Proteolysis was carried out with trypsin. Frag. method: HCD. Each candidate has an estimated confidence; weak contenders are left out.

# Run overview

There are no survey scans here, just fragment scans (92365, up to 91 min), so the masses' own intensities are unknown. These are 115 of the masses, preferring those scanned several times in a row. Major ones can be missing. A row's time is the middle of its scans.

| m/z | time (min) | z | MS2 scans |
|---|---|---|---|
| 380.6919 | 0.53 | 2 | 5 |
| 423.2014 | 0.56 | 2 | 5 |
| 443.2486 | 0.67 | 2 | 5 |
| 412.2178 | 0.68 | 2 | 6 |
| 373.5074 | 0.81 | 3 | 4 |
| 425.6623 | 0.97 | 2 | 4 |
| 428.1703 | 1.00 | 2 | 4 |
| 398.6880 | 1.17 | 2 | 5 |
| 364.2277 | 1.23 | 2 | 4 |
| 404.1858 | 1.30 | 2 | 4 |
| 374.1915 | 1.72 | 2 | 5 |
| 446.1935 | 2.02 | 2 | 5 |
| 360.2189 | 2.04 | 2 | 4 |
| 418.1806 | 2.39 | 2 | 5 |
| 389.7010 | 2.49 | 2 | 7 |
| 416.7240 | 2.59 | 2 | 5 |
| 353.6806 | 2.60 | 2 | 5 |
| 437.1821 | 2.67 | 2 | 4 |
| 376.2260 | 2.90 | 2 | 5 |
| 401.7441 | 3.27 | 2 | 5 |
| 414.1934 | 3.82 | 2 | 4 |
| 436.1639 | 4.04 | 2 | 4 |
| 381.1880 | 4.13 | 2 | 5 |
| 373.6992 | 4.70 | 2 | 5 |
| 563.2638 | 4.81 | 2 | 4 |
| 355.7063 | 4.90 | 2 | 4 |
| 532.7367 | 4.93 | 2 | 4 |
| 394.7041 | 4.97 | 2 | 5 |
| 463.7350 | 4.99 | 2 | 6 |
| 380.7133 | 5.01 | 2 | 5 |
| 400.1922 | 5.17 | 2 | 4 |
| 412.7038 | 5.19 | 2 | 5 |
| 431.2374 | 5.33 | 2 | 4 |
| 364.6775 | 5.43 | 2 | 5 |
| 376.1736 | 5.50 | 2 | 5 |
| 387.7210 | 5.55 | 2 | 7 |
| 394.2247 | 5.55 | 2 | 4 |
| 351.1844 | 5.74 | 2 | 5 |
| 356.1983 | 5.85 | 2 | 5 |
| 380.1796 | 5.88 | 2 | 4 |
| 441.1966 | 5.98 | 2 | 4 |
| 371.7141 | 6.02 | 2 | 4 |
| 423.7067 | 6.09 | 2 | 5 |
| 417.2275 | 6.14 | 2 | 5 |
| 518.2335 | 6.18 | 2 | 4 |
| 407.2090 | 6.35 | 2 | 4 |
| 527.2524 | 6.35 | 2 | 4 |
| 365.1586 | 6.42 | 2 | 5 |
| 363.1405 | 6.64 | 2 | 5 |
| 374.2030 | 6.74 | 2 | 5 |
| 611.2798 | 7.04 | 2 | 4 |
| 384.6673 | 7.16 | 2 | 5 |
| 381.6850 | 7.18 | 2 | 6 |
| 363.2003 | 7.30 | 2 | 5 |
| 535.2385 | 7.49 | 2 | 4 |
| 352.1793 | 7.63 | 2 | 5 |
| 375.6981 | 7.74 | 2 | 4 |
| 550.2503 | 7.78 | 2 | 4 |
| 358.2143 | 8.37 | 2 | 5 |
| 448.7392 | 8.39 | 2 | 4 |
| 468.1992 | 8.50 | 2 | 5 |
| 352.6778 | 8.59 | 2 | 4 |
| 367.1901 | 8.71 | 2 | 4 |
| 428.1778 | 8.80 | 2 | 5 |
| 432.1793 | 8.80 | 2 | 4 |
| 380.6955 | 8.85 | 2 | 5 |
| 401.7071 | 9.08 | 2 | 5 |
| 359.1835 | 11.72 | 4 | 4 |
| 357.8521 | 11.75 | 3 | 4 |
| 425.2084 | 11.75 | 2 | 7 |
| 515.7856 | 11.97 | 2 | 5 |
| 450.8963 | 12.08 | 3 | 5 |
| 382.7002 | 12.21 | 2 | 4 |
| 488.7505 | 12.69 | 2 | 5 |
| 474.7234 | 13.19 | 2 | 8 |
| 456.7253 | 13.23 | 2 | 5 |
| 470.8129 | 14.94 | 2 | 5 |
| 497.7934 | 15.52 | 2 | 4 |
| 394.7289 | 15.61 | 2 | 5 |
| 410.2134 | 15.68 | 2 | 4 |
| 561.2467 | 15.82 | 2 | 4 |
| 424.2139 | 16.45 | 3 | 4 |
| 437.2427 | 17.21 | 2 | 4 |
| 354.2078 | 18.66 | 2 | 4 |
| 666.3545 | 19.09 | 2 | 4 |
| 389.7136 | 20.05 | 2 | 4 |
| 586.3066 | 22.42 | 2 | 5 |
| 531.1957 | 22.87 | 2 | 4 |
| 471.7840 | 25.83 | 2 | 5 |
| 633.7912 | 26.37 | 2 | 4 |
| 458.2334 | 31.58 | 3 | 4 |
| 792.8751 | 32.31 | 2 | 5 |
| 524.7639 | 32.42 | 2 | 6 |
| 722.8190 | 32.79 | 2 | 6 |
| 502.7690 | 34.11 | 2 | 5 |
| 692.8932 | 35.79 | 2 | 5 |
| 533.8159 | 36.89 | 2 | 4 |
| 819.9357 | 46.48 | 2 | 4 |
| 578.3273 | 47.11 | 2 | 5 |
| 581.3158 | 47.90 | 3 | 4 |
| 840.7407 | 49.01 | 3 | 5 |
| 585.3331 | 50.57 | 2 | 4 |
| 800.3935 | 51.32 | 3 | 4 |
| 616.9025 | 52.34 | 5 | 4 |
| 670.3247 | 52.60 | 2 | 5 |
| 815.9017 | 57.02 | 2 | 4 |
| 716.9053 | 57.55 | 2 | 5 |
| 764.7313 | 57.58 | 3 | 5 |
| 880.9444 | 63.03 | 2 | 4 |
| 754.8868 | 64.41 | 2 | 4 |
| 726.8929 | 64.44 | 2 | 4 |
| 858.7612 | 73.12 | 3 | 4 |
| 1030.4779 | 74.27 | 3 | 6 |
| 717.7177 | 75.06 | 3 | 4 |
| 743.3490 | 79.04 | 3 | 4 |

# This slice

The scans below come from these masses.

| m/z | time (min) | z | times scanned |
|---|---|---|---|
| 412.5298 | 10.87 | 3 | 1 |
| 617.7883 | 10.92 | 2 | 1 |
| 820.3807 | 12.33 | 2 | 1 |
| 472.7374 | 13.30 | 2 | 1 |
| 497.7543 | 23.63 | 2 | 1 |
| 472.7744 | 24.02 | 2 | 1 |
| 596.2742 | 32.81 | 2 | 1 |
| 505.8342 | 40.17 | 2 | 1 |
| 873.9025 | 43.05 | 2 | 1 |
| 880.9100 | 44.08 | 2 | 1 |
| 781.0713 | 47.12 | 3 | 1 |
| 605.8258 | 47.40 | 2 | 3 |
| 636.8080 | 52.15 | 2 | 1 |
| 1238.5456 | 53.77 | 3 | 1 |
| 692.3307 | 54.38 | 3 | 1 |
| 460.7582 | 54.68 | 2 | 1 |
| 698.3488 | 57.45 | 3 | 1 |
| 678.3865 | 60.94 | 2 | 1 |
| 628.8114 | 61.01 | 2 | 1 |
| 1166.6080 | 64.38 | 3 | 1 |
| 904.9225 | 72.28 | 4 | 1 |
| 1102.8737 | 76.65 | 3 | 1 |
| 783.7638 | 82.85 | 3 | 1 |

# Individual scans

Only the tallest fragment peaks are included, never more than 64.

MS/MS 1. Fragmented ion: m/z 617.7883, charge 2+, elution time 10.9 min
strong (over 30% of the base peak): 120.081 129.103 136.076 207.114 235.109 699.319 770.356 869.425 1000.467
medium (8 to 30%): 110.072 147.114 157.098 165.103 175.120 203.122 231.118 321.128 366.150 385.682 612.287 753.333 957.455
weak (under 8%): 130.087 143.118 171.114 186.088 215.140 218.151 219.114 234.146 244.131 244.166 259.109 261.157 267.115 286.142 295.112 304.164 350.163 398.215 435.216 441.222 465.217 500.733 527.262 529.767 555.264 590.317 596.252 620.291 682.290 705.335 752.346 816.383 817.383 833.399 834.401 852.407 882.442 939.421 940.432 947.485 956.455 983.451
Call: AYMVASGNHER
Est. probability: 0.99
Peak identities: 175.12 y1, 304.16 y2, 441.22 y3, 555.26 y4, 612.29 y5, 699.32 y6, 350.16 y6²⁺, 770.36 y7, 385.68 y7²⁺, 869.43 y8, 435.22 y8²⁺, 1000.47 y9, 500.73 y9²⁺, 235.11 b2, 366.15 b3, 465.22 b4, 682.29 y6-NH3, 752.35 y7-H2O, 753.33 y7-NH3, 852.41 y8-NH3, 207.11 a2, 143.12 int VA-CO, 171.11 int VA, 203.12 int MV-CO, 231.12 int MV, 267.12 int YM-CO, 295.11 int YM, 110.07 immonium H, 136.08 immonium Y

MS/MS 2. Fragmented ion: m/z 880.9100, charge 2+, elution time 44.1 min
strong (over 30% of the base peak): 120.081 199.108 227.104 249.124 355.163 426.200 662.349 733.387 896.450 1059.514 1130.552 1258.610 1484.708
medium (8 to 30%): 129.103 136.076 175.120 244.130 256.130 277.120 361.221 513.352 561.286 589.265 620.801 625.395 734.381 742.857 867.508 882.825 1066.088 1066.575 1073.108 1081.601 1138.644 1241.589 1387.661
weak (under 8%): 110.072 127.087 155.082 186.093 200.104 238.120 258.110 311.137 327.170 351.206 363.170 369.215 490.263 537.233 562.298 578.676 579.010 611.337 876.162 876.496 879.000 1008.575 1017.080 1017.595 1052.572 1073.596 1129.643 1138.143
Call: not identified

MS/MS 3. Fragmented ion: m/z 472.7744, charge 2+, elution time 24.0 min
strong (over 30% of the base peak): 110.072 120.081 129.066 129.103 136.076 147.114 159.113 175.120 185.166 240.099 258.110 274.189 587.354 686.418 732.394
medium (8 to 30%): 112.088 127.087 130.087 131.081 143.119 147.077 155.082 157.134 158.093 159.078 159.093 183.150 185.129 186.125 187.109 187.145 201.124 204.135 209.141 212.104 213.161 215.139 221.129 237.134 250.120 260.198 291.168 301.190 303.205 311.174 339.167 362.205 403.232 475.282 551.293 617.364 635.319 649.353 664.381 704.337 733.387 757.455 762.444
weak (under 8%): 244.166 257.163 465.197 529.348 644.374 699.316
Call: LVDAALASGK
Est. probability: 0.99
Peak identities: 147.11 y1, 204.14 y2, 291.17 y3, 362.21 y4, 617.36 y7, 732.39 y8, 213.16 b2, 129.10 y1-H2O, 130.09 y1-NH3, 186.13 y2-H2O, 187.11 y2-NH3, 185.17 a2, 258.11 int DAA

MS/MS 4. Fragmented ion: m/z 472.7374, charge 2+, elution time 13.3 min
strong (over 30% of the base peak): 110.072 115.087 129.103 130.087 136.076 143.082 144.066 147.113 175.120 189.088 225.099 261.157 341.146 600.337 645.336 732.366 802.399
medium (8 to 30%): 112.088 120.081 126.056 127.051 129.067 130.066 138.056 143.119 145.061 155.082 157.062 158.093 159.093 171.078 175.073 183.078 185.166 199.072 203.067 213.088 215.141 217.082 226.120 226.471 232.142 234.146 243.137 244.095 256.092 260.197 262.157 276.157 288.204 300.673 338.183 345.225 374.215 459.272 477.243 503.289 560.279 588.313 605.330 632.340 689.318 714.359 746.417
Call: AASDPDQLK
Est. probability: 0.98
Peak identities: 147.11 y1, 260.20 y2, 503.29 y4, 600.34 y5, 300.67 y5²⁺, 802.40 y7, 143.08 b2, 129.10 y1-H2O, 130.09 y1-NH3, 243.14 y4-H2O²⁺, 115.09 a2, 341.15 int PDQ

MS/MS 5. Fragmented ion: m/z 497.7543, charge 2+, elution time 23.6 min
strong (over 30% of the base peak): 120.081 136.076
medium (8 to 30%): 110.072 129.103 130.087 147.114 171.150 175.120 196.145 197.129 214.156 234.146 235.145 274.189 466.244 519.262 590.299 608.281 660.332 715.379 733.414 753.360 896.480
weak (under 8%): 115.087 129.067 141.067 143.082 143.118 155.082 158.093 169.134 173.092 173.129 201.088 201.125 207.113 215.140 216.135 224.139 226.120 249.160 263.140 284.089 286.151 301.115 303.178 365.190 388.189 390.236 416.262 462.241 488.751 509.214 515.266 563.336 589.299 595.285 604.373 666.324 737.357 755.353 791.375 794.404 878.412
Call: QLYAGPMSK
Est. probability: 0.99
Peak identities: 147.11 y1, 234.15 y2, 365.19 y3, 462.24 y4, 519.26 y5, 590.30 y6, 753.36 y7, 129.10 y1-H2O, 130.09 y1-NH3, 216.14 y2-H2O, 224.14 b2-H2O, 388.19 b3-NH3, 515.27 b5-H2O, 214.16 a2, 488.75 parent-H2O²⁺, 226.12 int AGP, 136.08 immonium Y

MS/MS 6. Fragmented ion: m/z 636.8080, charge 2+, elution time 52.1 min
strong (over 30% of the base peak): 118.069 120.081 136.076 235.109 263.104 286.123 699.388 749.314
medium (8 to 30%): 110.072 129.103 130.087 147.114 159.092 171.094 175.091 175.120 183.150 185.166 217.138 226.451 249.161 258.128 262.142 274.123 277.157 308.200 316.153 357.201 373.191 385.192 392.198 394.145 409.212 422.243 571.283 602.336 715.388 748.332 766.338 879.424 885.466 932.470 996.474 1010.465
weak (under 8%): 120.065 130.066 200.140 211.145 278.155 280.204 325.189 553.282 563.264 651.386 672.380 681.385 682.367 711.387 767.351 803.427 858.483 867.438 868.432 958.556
Call: LYEM[Oxidation]FMGPLR
Est. probability: 0.55
Lower-ranked matches: LYEMFM[Oxidation]GPLR (confidence 0.35)
Peak identities, taking the likeliest candidate: 175.12 y1, 867.44 y7, 996.47 y8, 277.16 b2, 803.43 y7-CH4SO, 932.47 y8-CH4SO, 249.16 a2, 120.08 immonium F, 136.08 immonium Y

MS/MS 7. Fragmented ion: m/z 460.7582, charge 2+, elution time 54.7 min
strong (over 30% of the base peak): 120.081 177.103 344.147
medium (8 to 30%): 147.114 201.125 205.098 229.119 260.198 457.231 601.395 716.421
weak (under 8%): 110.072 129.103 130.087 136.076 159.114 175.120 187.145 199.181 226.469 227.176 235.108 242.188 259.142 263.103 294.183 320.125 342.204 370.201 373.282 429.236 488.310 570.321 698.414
Call: GFDIDLIK
Est. probability: 0.99
Peak identities: 147.11 y1, 260.20 y2, 373.28 y3, 488.31 y4, 601.40 y5, 716.42 y6, 205.10 b2, 320.13 b3, 129.10 y1-H2O, 130.09 y1-NH3, 242.19 y2-H2O, 698.41 y6-H2O, 177.10 a2, 199.18 int LI-CO, 201.13 int DI-CO, 227.18 int LI, 229.12 int DI, 235.11 int FD-CO, 263.10 int FD, 342.20 int IDL, 344.15 int DID, 457.23 int DIDL, 120.08 immonium F

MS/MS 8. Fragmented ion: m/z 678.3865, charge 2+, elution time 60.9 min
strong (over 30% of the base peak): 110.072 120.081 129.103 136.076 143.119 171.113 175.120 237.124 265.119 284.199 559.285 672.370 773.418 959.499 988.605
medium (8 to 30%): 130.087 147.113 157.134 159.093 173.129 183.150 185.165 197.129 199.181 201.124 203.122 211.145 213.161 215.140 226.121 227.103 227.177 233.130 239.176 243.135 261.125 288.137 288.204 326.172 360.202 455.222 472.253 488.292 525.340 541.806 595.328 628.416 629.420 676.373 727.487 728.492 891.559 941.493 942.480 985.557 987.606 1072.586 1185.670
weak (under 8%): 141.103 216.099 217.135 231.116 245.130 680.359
Call: AVLLWTLSPAER
Est. probability: 0.99
Peak identities: 175.12 y1, 472.25 y4, 559.29 y5, 672.37 y6, 773.42 y7, 959.50 y8, 1072.59 y9, 1185.67 y10, 171.11 b2, 284.20 b3, 941.49 y8-H2O, 942.48 y8-NH3, 143.12 a2, 159.09 immonium W

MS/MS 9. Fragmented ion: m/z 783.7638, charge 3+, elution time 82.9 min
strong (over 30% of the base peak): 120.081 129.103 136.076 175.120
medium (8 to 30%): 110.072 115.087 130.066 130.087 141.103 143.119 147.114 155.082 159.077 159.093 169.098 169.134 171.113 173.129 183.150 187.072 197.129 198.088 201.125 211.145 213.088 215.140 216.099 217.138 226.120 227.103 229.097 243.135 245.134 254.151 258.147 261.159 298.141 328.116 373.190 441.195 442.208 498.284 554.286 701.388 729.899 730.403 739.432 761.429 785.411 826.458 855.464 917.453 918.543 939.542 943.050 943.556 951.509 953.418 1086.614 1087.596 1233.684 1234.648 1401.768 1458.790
Call: IMQSIGFLGPAFFLSQLSHVR with an M+1 precursor
Est. probability: 0.90
Peak identities: 175.12 y1, 498.28 y4, 739.43 y6, 826.46 y7, 939.54 y8, 1086.61 y9, 1233.68 y10, 1401.77 y12, 701.39 y12²⁺, 1458.79 y13, 729.90 y13²⁺, 245.13 b2, 373.19 b3, 1087.60 b20²⁺, 442.21 b4-H2O, 217.14 a2, 226.12 int GPA, 258.15 int SIG, 110.07 immonium H, 120.08 immonium F, 730.40 y13²⁺+i

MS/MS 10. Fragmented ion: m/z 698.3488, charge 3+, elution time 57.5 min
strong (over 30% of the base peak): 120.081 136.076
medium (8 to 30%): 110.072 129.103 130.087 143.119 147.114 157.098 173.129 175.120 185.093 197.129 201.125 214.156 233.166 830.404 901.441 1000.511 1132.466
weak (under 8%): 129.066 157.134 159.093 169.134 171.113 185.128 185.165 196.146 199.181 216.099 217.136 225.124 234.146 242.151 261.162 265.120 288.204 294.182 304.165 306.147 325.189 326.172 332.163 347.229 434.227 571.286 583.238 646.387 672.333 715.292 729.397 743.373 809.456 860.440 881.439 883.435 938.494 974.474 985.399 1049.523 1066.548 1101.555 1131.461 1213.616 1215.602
Call: QLTVTGFMNTVASATHDATK
Est. probability: 0.99
Peak identities: 147.11 y1, 434.23 y4, 571.29 y5, 672.33 y6, 743.37 y7, 830.40 y8, 901.44 y9, 1000.51 y10, 1101.56 y11, 1215.60 y12, 242.15 b2, 129.10 y1-H2O, 130.09 y1-NH3, 883.44 y9-H2O, 225.12 b2-NH3, 325.19 b3-H2O, 326.17 b3-NH3, 729.40 b7-H2O, 860.44 b8-H2O, 974.47 b9-H2O, 214.16 a2, 143.12 int VA-CO, 171.11 int VA, 173.13 int TV-CO, 201.13 int TV, 216.10 int NT, 306.15 int TGF, 110.07 immonium H, 120.08 immonium F

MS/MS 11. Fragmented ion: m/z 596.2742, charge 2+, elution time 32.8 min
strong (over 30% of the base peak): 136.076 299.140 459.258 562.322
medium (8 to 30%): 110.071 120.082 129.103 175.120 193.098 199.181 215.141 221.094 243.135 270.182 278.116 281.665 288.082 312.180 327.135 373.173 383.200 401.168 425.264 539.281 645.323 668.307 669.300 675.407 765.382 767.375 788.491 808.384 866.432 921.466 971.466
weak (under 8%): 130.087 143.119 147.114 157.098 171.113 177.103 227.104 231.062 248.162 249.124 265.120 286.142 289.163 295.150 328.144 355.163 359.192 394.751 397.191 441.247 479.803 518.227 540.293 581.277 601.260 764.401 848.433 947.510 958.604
Call: GYGFVSYENR
Est. probability: 0.99
Peak identities: 175.12 y1, 289.16 y2, 581.28 y4, 668.31 y5, 767.38 y6, 971.47 y8, 221.09 b2, 278.12 b3, 193.10 a2, 120.08 immonium F, 136.08 immonium Y

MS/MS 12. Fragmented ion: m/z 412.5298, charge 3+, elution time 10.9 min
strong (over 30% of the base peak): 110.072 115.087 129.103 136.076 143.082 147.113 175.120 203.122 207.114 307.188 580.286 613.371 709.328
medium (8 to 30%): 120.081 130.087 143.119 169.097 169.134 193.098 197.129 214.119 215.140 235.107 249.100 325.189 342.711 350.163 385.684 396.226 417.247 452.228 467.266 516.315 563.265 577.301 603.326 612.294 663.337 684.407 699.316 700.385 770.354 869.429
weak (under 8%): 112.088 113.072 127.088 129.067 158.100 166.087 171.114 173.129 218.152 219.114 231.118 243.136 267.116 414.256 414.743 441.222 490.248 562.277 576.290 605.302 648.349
Call: AYMVASGNHER with an M+1 precursor
Est. probability: 0.75
Lower-ranked matches: LEDQSTTDAGAK (confidence 0.15)
Peak identities, taking the likeliest candidate: 175.12 y1, 441.22 y3, 612.29 y5, 699.32 y6, 350.16 y6²⁺, 770.35 y7, 385.68 y7²⁺, 869.43 y8, 235.11 b2, 207.11 a2, 110.07 immonium H, 112.09 immonium R-NH3, 136.08 immonium Y

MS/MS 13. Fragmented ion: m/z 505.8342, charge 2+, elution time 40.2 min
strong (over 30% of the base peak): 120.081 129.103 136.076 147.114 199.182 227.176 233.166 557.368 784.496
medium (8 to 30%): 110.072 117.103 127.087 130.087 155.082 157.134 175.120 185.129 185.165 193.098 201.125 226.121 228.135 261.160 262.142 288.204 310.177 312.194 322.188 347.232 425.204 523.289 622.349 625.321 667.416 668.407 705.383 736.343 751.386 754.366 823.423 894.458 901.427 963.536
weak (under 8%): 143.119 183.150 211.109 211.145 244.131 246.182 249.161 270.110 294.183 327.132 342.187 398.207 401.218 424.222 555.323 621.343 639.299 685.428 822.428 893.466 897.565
Call: LLVQPITVK
Est. probability: 0.99
Peak identities: 147.11 y1, 246.18 y2, 347.23 y3, 557.37 y5, 685.43 y6, 784.50 y7, 227.18 b2, 129.10 y1-H2O, 130.09 y1-NH3, 667.42 y6-H2O, 668.41 y6-NH3, 199.18 a2, 294.18 int PIT-H2O, 312.19 int PIT

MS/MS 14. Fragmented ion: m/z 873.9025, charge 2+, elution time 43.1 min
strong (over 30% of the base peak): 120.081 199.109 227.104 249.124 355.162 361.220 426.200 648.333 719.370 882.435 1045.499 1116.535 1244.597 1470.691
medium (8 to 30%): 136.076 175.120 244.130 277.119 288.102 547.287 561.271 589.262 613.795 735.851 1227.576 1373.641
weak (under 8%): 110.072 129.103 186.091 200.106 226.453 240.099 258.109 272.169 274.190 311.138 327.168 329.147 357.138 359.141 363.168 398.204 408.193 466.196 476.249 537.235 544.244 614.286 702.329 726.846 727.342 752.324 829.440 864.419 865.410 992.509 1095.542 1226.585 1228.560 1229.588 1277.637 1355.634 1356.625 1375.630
Call: FEPEQAYYATADSVR
Est. probability: 0.99
Peak identities: 175.12 y1, 274.19 y2, 361.22 y3, 476.25 y4, 547.29 y5, 648.33 y6, 719.37 y7, 882.44 y8, 1045.50 y9, 1116.54 y10, 1244.60 y11, 1373.64 y12, 1470.69 y13, 735.85 y13²⁺, 277.12 b2, 864.42 y8-H2O, 865.41 y8-NH3, 1226.59 y11-H2O, 1227.58 y11-NH3, 613.80 y11-H2O²⁺, 614.29 y11-NH3²⁺, 1355.63 y12-H2O, 726.85 y13-H2O²⁺, 727.34 y13-NH3²⁺, 249.12 a2, 199.11 int EP-CO, 227.10 int EP, 240.10 int EQ-H2O, 244.13 int ATA, 258.11 int EQ, 311.14 int EQA-H2O, 329.15 int EQA, 355.16 int PEQ, 363.17 int QAY, 426.20 int PEQA, 589.26 int PEQAY, 752.32 int PEQAYY, 120.08 immonium F, 136.08 immonium Y

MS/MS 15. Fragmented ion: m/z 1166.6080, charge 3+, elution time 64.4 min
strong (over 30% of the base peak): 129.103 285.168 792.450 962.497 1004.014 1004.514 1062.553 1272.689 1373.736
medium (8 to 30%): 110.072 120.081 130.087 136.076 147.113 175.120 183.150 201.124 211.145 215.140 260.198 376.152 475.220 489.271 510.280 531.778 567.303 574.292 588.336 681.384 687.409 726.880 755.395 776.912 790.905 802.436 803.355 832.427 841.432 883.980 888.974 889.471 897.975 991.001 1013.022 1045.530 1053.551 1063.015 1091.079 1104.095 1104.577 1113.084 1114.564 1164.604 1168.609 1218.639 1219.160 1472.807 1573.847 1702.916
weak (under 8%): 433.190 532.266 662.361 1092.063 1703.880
Call: RQPQGPKPGFMVEGATLETVTPIPYDVVNDLK with an M+1 precursor
Est. probability: 0.90
Peak identities: 147.11 y1, 260.20 y2, 489.27 y4, 588.34 y5, 687.41 y6, 802.44 y7, 1062.55 y9, 531.78 y9²⁺, 1272.69 y11, 1373.74 y12, 1472.81 y13, 1573.85 y14, 1702.92 y15, 285.17 b2, 510.28 b4, 567.30 b5, 792.45 b7, 662.36 b12²⁺, 726.88 b13²⁺, 755.40 b14²⁺, 790.91 b15²⁺, 841.43 b16²⁺, 897.98 b17²⁺, 962.50 b18²⁺, 1013.02 b19²⁺, 1113.08 b21²⁺, 129.10 y1-H2O, 130.09 y1-NH3, 1045.53 y9-NH3, 832.43 b16-H2O²⁺, 888.97 b17-H2O²⁺, 889.47 b17-NH3²⁺, 1004.01 b19-H2O²⁺, 1004.51 b19-NH3²⁺, 1053.55 b20-H2O²⁺, 1104.58 b21-NH3²⁺, 183.15 int PI-CO, 201.12 int TV, 211.15 int PI, 215.14 int TL, 376.15 int PYD, 433.19 int PGFM, 475.22 int PYDV, 532.27 int PGFMV, 574.29 int PYDVV, 120.08 immonium F, 136.08 immonium Y

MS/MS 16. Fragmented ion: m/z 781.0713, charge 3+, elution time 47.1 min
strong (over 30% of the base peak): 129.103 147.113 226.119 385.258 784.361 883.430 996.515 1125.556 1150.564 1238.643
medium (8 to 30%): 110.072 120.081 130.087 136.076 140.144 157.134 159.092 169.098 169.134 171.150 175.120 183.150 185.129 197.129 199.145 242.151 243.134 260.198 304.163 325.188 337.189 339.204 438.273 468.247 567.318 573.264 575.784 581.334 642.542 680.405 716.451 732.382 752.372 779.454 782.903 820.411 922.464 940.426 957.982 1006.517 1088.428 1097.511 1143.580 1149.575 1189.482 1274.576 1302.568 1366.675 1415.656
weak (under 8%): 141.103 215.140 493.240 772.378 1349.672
Call: ALLEAGLTTDNVHSVEVVGSSSR
Est. probability: 0.90
Peak identities: 175.12 y1, 493.24 y5, 1006.52 y10, 1143.58 y11, 922.46 y18²⁺, 957.98 y19²⁺, 185.13 b2, 337.19 y7-H2O²⁺, 157.13 a2, 110.07 immonium H

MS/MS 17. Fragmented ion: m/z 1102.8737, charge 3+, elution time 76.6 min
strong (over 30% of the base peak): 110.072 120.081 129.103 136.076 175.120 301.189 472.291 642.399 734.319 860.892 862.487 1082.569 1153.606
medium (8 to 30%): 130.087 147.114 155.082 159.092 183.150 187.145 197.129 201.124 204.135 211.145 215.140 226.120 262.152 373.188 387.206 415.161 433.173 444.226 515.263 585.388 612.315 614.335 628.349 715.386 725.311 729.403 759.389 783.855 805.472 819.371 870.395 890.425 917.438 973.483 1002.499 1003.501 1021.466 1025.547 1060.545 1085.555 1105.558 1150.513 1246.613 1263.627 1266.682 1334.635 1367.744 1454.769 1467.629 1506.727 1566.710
Call: NPLDEHSDLETTDVATLSTLAGYGYGLPISR with an M+1 precursor
Est. probability: 0.99
Peak identities: 175.12 y1, 262.15 y2, 472.29 y4, 642.40 y6, 805.47 y7, 862.49 y8, 1025.55 y9, 1082.57 y10, 1153.61 y11, 1266.68 y12, 1367.74 y13, 1454.77 y14, 1021.47 b9, 1150.51 b10, 1467.63 b13, 734.32 b13²⁺, 1566.71 b14, 783.86 b14²⁺, 819.37 b15²⁺, 725.31 b13-H2O²⁺, 860.89 b16-H2O²⁺, 917.44 b17-H2O²⁺, 183.15 int PL-CO, 187.15 int TL-CO, 197.13 int TL-H2O, 201.12 int LS, 211.15 int PL, 215.14 int TL, 110.07 immonium H, 136.08 immonium Y

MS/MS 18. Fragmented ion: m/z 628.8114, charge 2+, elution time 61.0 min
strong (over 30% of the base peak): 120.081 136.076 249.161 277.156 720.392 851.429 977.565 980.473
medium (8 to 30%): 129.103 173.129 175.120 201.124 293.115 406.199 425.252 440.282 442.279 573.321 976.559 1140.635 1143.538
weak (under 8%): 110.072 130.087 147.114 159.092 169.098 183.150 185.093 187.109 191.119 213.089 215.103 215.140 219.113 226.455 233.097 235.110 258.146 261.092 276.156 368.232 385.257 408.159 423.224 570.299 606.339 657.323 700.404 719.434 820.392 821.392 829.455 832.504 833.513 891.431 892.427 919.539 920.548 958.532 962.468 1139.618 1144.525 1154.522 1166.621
Call: LYEMFMGPLR
Est. probability: 0.99
Peak identities: 175.12 y1, 385.26 y3, 442.28 y4, 573.32 y5, 720.39 y6, 851.43 y7, 980.47 y8, 1143.54 y9, 277.16 b2, 406.20 b3, 368.23 y3-NH3, 425.25 y4-NH3, 962.47 y8-H2O, 249.16 a2, 233.10 int EM-CO, 261.09 int EM, 293.12 int YE, 408.16 int EMF, 120.08 immonium F, 136.08 immonium Y

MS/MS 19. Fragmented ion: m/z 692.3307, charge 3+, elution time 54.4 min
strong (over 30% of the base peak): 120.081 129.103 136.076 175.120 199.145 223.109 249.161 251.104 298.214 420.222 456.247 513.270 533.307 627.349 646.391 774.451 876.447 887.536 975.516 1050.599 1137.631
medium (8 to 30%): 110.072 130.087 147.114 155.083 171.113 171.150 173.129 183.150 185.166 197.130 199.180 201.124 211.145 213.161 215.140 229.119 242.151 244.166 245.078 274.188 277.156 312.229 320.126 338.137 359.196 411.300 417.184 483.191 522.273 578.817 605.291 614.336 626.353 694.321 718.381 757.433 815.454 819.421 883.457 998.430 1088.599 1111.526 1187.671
Call: FSDEIGEEATIEQIGPPDK
Est. probability: 0.90
Peak identities: 147.11 y1, 359.20 y3, 456.25 y4, 513.27 y5, 626.35 y6, 883.46 y8, 129.10 y1-H2O, 130.09 y1-NH3, 120.08 immonium F

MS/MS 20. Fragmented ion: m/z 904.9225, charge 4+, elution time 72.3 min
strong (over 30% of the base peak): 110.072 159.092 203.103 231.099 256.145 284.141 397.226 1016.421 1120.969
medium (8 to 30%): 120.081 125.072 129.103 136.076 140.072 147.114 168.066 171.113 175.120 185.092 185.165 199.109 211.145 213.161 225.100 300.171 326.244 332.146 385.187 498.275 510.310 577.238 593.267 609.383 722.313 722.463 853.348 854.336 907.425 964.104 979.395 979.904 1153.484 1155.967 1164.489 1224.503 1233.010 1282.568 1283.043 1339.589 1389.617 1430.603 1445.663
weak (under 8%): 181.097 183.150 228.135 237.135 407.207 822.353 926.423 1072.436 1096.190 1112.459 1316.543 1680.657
Call: TETPWLIVLVHSPWYNSYNYHYMEGETMR
Est. probability: 0.99
Peak identities: 175.12 y1, 407.21 y3, 593.27 y5, 722.31 y6, 853.35 y7, 1016.42 y8, 1153.48 y9, 577.24 y9²⁺, 1316.54 y10, 1430.60 y11, 1680.66 y13, 979.40 y15²⁺, 1072.44 y16²⁺, 1120.97 y17²⁺, 1164.49 y18²⁺, 1233.01 y19²⁺, 822.35 y19³⁺, 231.10 b2, 332.15 b3, 1112.46 y17-NH3²⁺, 1155.97 y18-NH3²⁺, 1224.50 y19-NH3²⁺, 203.10 a2, 171.11 int TP-CO, 181.10 int TP-H2O, 185.09 int SP, 185.17 int IV-CO, 199.11 int TP, 213.16 int IV, 225.10 int HS, 237.14 int VH, 256.15 int PW-CO, 284.14 int PW, 300.17 int WL, 326.24 int LIV, 385.19 int TPW, 397.23 int PWL, 498.28 int TPWL, 510.31 int PWLI, 722.46 int PWLIVL, 110.07 immonium H, 136.08 immonium Y, 159.09 immonium W, 979.90 y15²⁺+i

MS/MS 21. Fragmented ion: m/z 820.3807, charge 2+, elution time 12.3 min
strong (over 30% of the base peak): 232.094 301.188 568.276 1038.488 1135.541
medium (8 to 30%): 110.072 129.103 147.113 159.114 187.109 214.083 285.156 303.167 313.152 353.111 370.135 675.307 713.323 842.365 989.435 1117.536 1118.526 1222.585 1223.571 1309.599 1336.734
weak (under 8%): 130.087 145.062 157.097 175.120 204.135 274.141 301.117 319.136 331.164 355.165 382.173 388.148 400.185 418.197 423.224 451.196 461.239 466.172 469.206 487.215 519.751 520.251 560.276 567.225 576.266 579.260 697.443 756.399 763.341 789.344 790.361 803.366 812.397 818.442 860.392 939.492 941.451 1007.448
Call: SGSVSSPPVEHDNAEK
Est. probability: 0.99
Peak identities: 147.11 y1, 461.24 y4, 576.27 y5, 713.32 y6, 842.37 y7, 941.45 y8, 1038.49 y9, 519.75 y9²⁺, 1135.54 y10, 568.28 y10²⁺, 1222.59 y11, 1309.60 y12, 145.06 b2, 232.09 b3, 331.16 b4, 418.20 b5, 129.10 y1-H2O, 130.09 y1-NH3, 1117.54 y10-H2O, 1118.53 y10-NH3, 214.08 b3-H2O, 313.15 b4-H2O, 400.19 b5-H2O, 487.22 b6-H2O, 303.17 a4, 159.11 int SV-CO, 187.11 int SV, 274.14 int SVS, 301.12 int DNA, 423.22 int PPVE, 110.07 immonium H, 520.25 y9²⁺+i

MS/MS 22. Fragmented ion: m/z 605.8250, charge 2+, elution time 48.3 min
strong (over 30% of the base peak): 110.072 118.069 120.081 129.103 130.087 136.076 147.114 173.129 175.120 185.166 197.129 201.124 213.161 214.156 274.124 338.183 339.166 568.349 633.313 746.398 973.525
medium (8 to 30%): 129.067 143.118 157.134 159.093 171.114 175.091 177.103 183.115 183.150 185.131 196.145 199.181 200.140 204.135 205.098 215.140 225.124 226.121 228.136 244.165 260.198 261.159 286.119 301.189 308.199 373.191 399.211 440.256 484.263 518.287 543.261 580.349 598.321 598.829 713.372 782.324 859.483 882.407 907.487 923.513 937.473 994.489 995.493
Call: FGFILDEELK
Est. probability: 0.90
Peak identities: 147.11 y1, 260.20 y2, 518.29 y4, 633.31 y5, 746.40 y6, 859.48 y7, 205.10 b2, 129.10 y1-H2O, 130.09 y1-NH3, 177.10 a2, 120.08 immonium F

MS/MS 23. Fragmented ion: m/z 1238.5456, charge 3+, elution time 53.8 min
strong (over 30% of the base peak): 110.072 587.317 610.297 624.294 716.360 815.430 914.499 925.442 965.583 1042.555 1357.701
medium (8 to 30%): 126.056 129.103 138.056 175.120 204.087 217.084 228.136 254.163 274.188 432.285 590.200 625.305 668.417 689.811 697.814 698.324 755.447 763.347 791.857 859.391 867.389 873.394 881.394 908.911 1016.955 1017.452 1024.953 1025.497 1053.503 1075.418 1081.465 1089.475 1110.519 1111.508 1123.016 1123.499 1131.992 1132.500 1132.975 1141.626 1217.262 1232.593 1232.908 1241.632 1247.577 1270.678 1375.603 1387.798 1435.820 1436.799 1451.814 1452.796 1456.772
Call: SEEDESETSVQTSTESDAGSAEVSEVQVVEPSEVR with an M+1 precursor
Est. probability: 0.65
Lower-ranked matches: SEEDESETSVQ[Deamidated]TSTESDAGSAEVSEVQVVEPSEVR (confidence 0.25)
Peak identities, taking the likeliest candidate: 175.12 y1, 274.19 y2, 587.32 y5, 716.36 y6, 815.43 y7, 914.50 y8, 1042.56 y9, 1141.63 y10, 1270.68 y11, 1357.70 y12, 1456.77 y13, 217.08 b2, 590.20 b5, 1075.42 b10-H2O

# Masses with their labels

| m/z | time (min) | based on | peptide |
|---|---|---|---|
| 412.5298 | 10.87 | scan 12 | AYMVASGNHER with an M+1 precursor (uncertain) |
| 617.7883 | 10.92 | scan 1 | AYMVASGNHER |
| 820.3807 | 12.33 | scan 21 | SGSVSSPPVEHDNAEK |
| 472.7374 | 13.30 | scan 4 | AASDPDQLK |
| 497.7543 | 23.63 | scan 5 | QLYAGPMSK |
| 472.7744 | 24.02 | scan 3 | LVDAALASGK |
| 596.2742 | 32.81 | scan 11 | GYGFVSYENR |
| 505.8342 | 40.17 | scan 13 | LLVQPITVK |
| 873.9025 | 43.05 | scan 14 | FEPEQAYYATADSVR |
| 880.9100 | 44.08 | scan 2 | no label |
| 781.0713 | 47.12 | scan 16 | ALLEAGLTTDNVHSVEVVGSSSR |
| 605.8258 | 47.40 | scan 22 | FGFILDEELK |
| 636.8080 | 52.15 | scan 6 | LYEM[Oxidation]FMGPLR (site uncertain) |
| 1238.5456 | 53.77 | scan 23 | SEEDESETSVQTSTESDAGSAEVSEVQVVEPSEVR with an M+1 precursor (uncertain) |
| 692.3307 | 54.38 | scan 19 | FSDEIGEEATIEQIGPPDK |
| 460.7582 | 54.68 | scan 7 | GFDIDLIK |
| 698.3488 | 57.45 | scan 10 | QLTVTGFMNTVASATHDATK |
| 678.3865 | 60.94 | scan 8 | AVLLWTLSPAER |
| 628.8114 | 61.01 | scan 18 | LYEMFMGPLR |
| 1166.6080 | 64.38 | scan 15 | RQPQGPKPGFMVEGATLETVTPIPYDVVNDLK with an M+1 precursor |
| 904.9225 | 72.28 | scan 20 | TETPWLIVLVHSPWYNSYNYHYMEGETMR |
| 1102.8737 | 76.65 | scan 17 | NPLDEHSDLETTDVATLSTLAGYGYGLPISR with an M+1 precursor |
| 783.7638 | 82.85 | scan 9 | IMQSIGFLGPAFFLSQLSHVR with an M+1 precursor |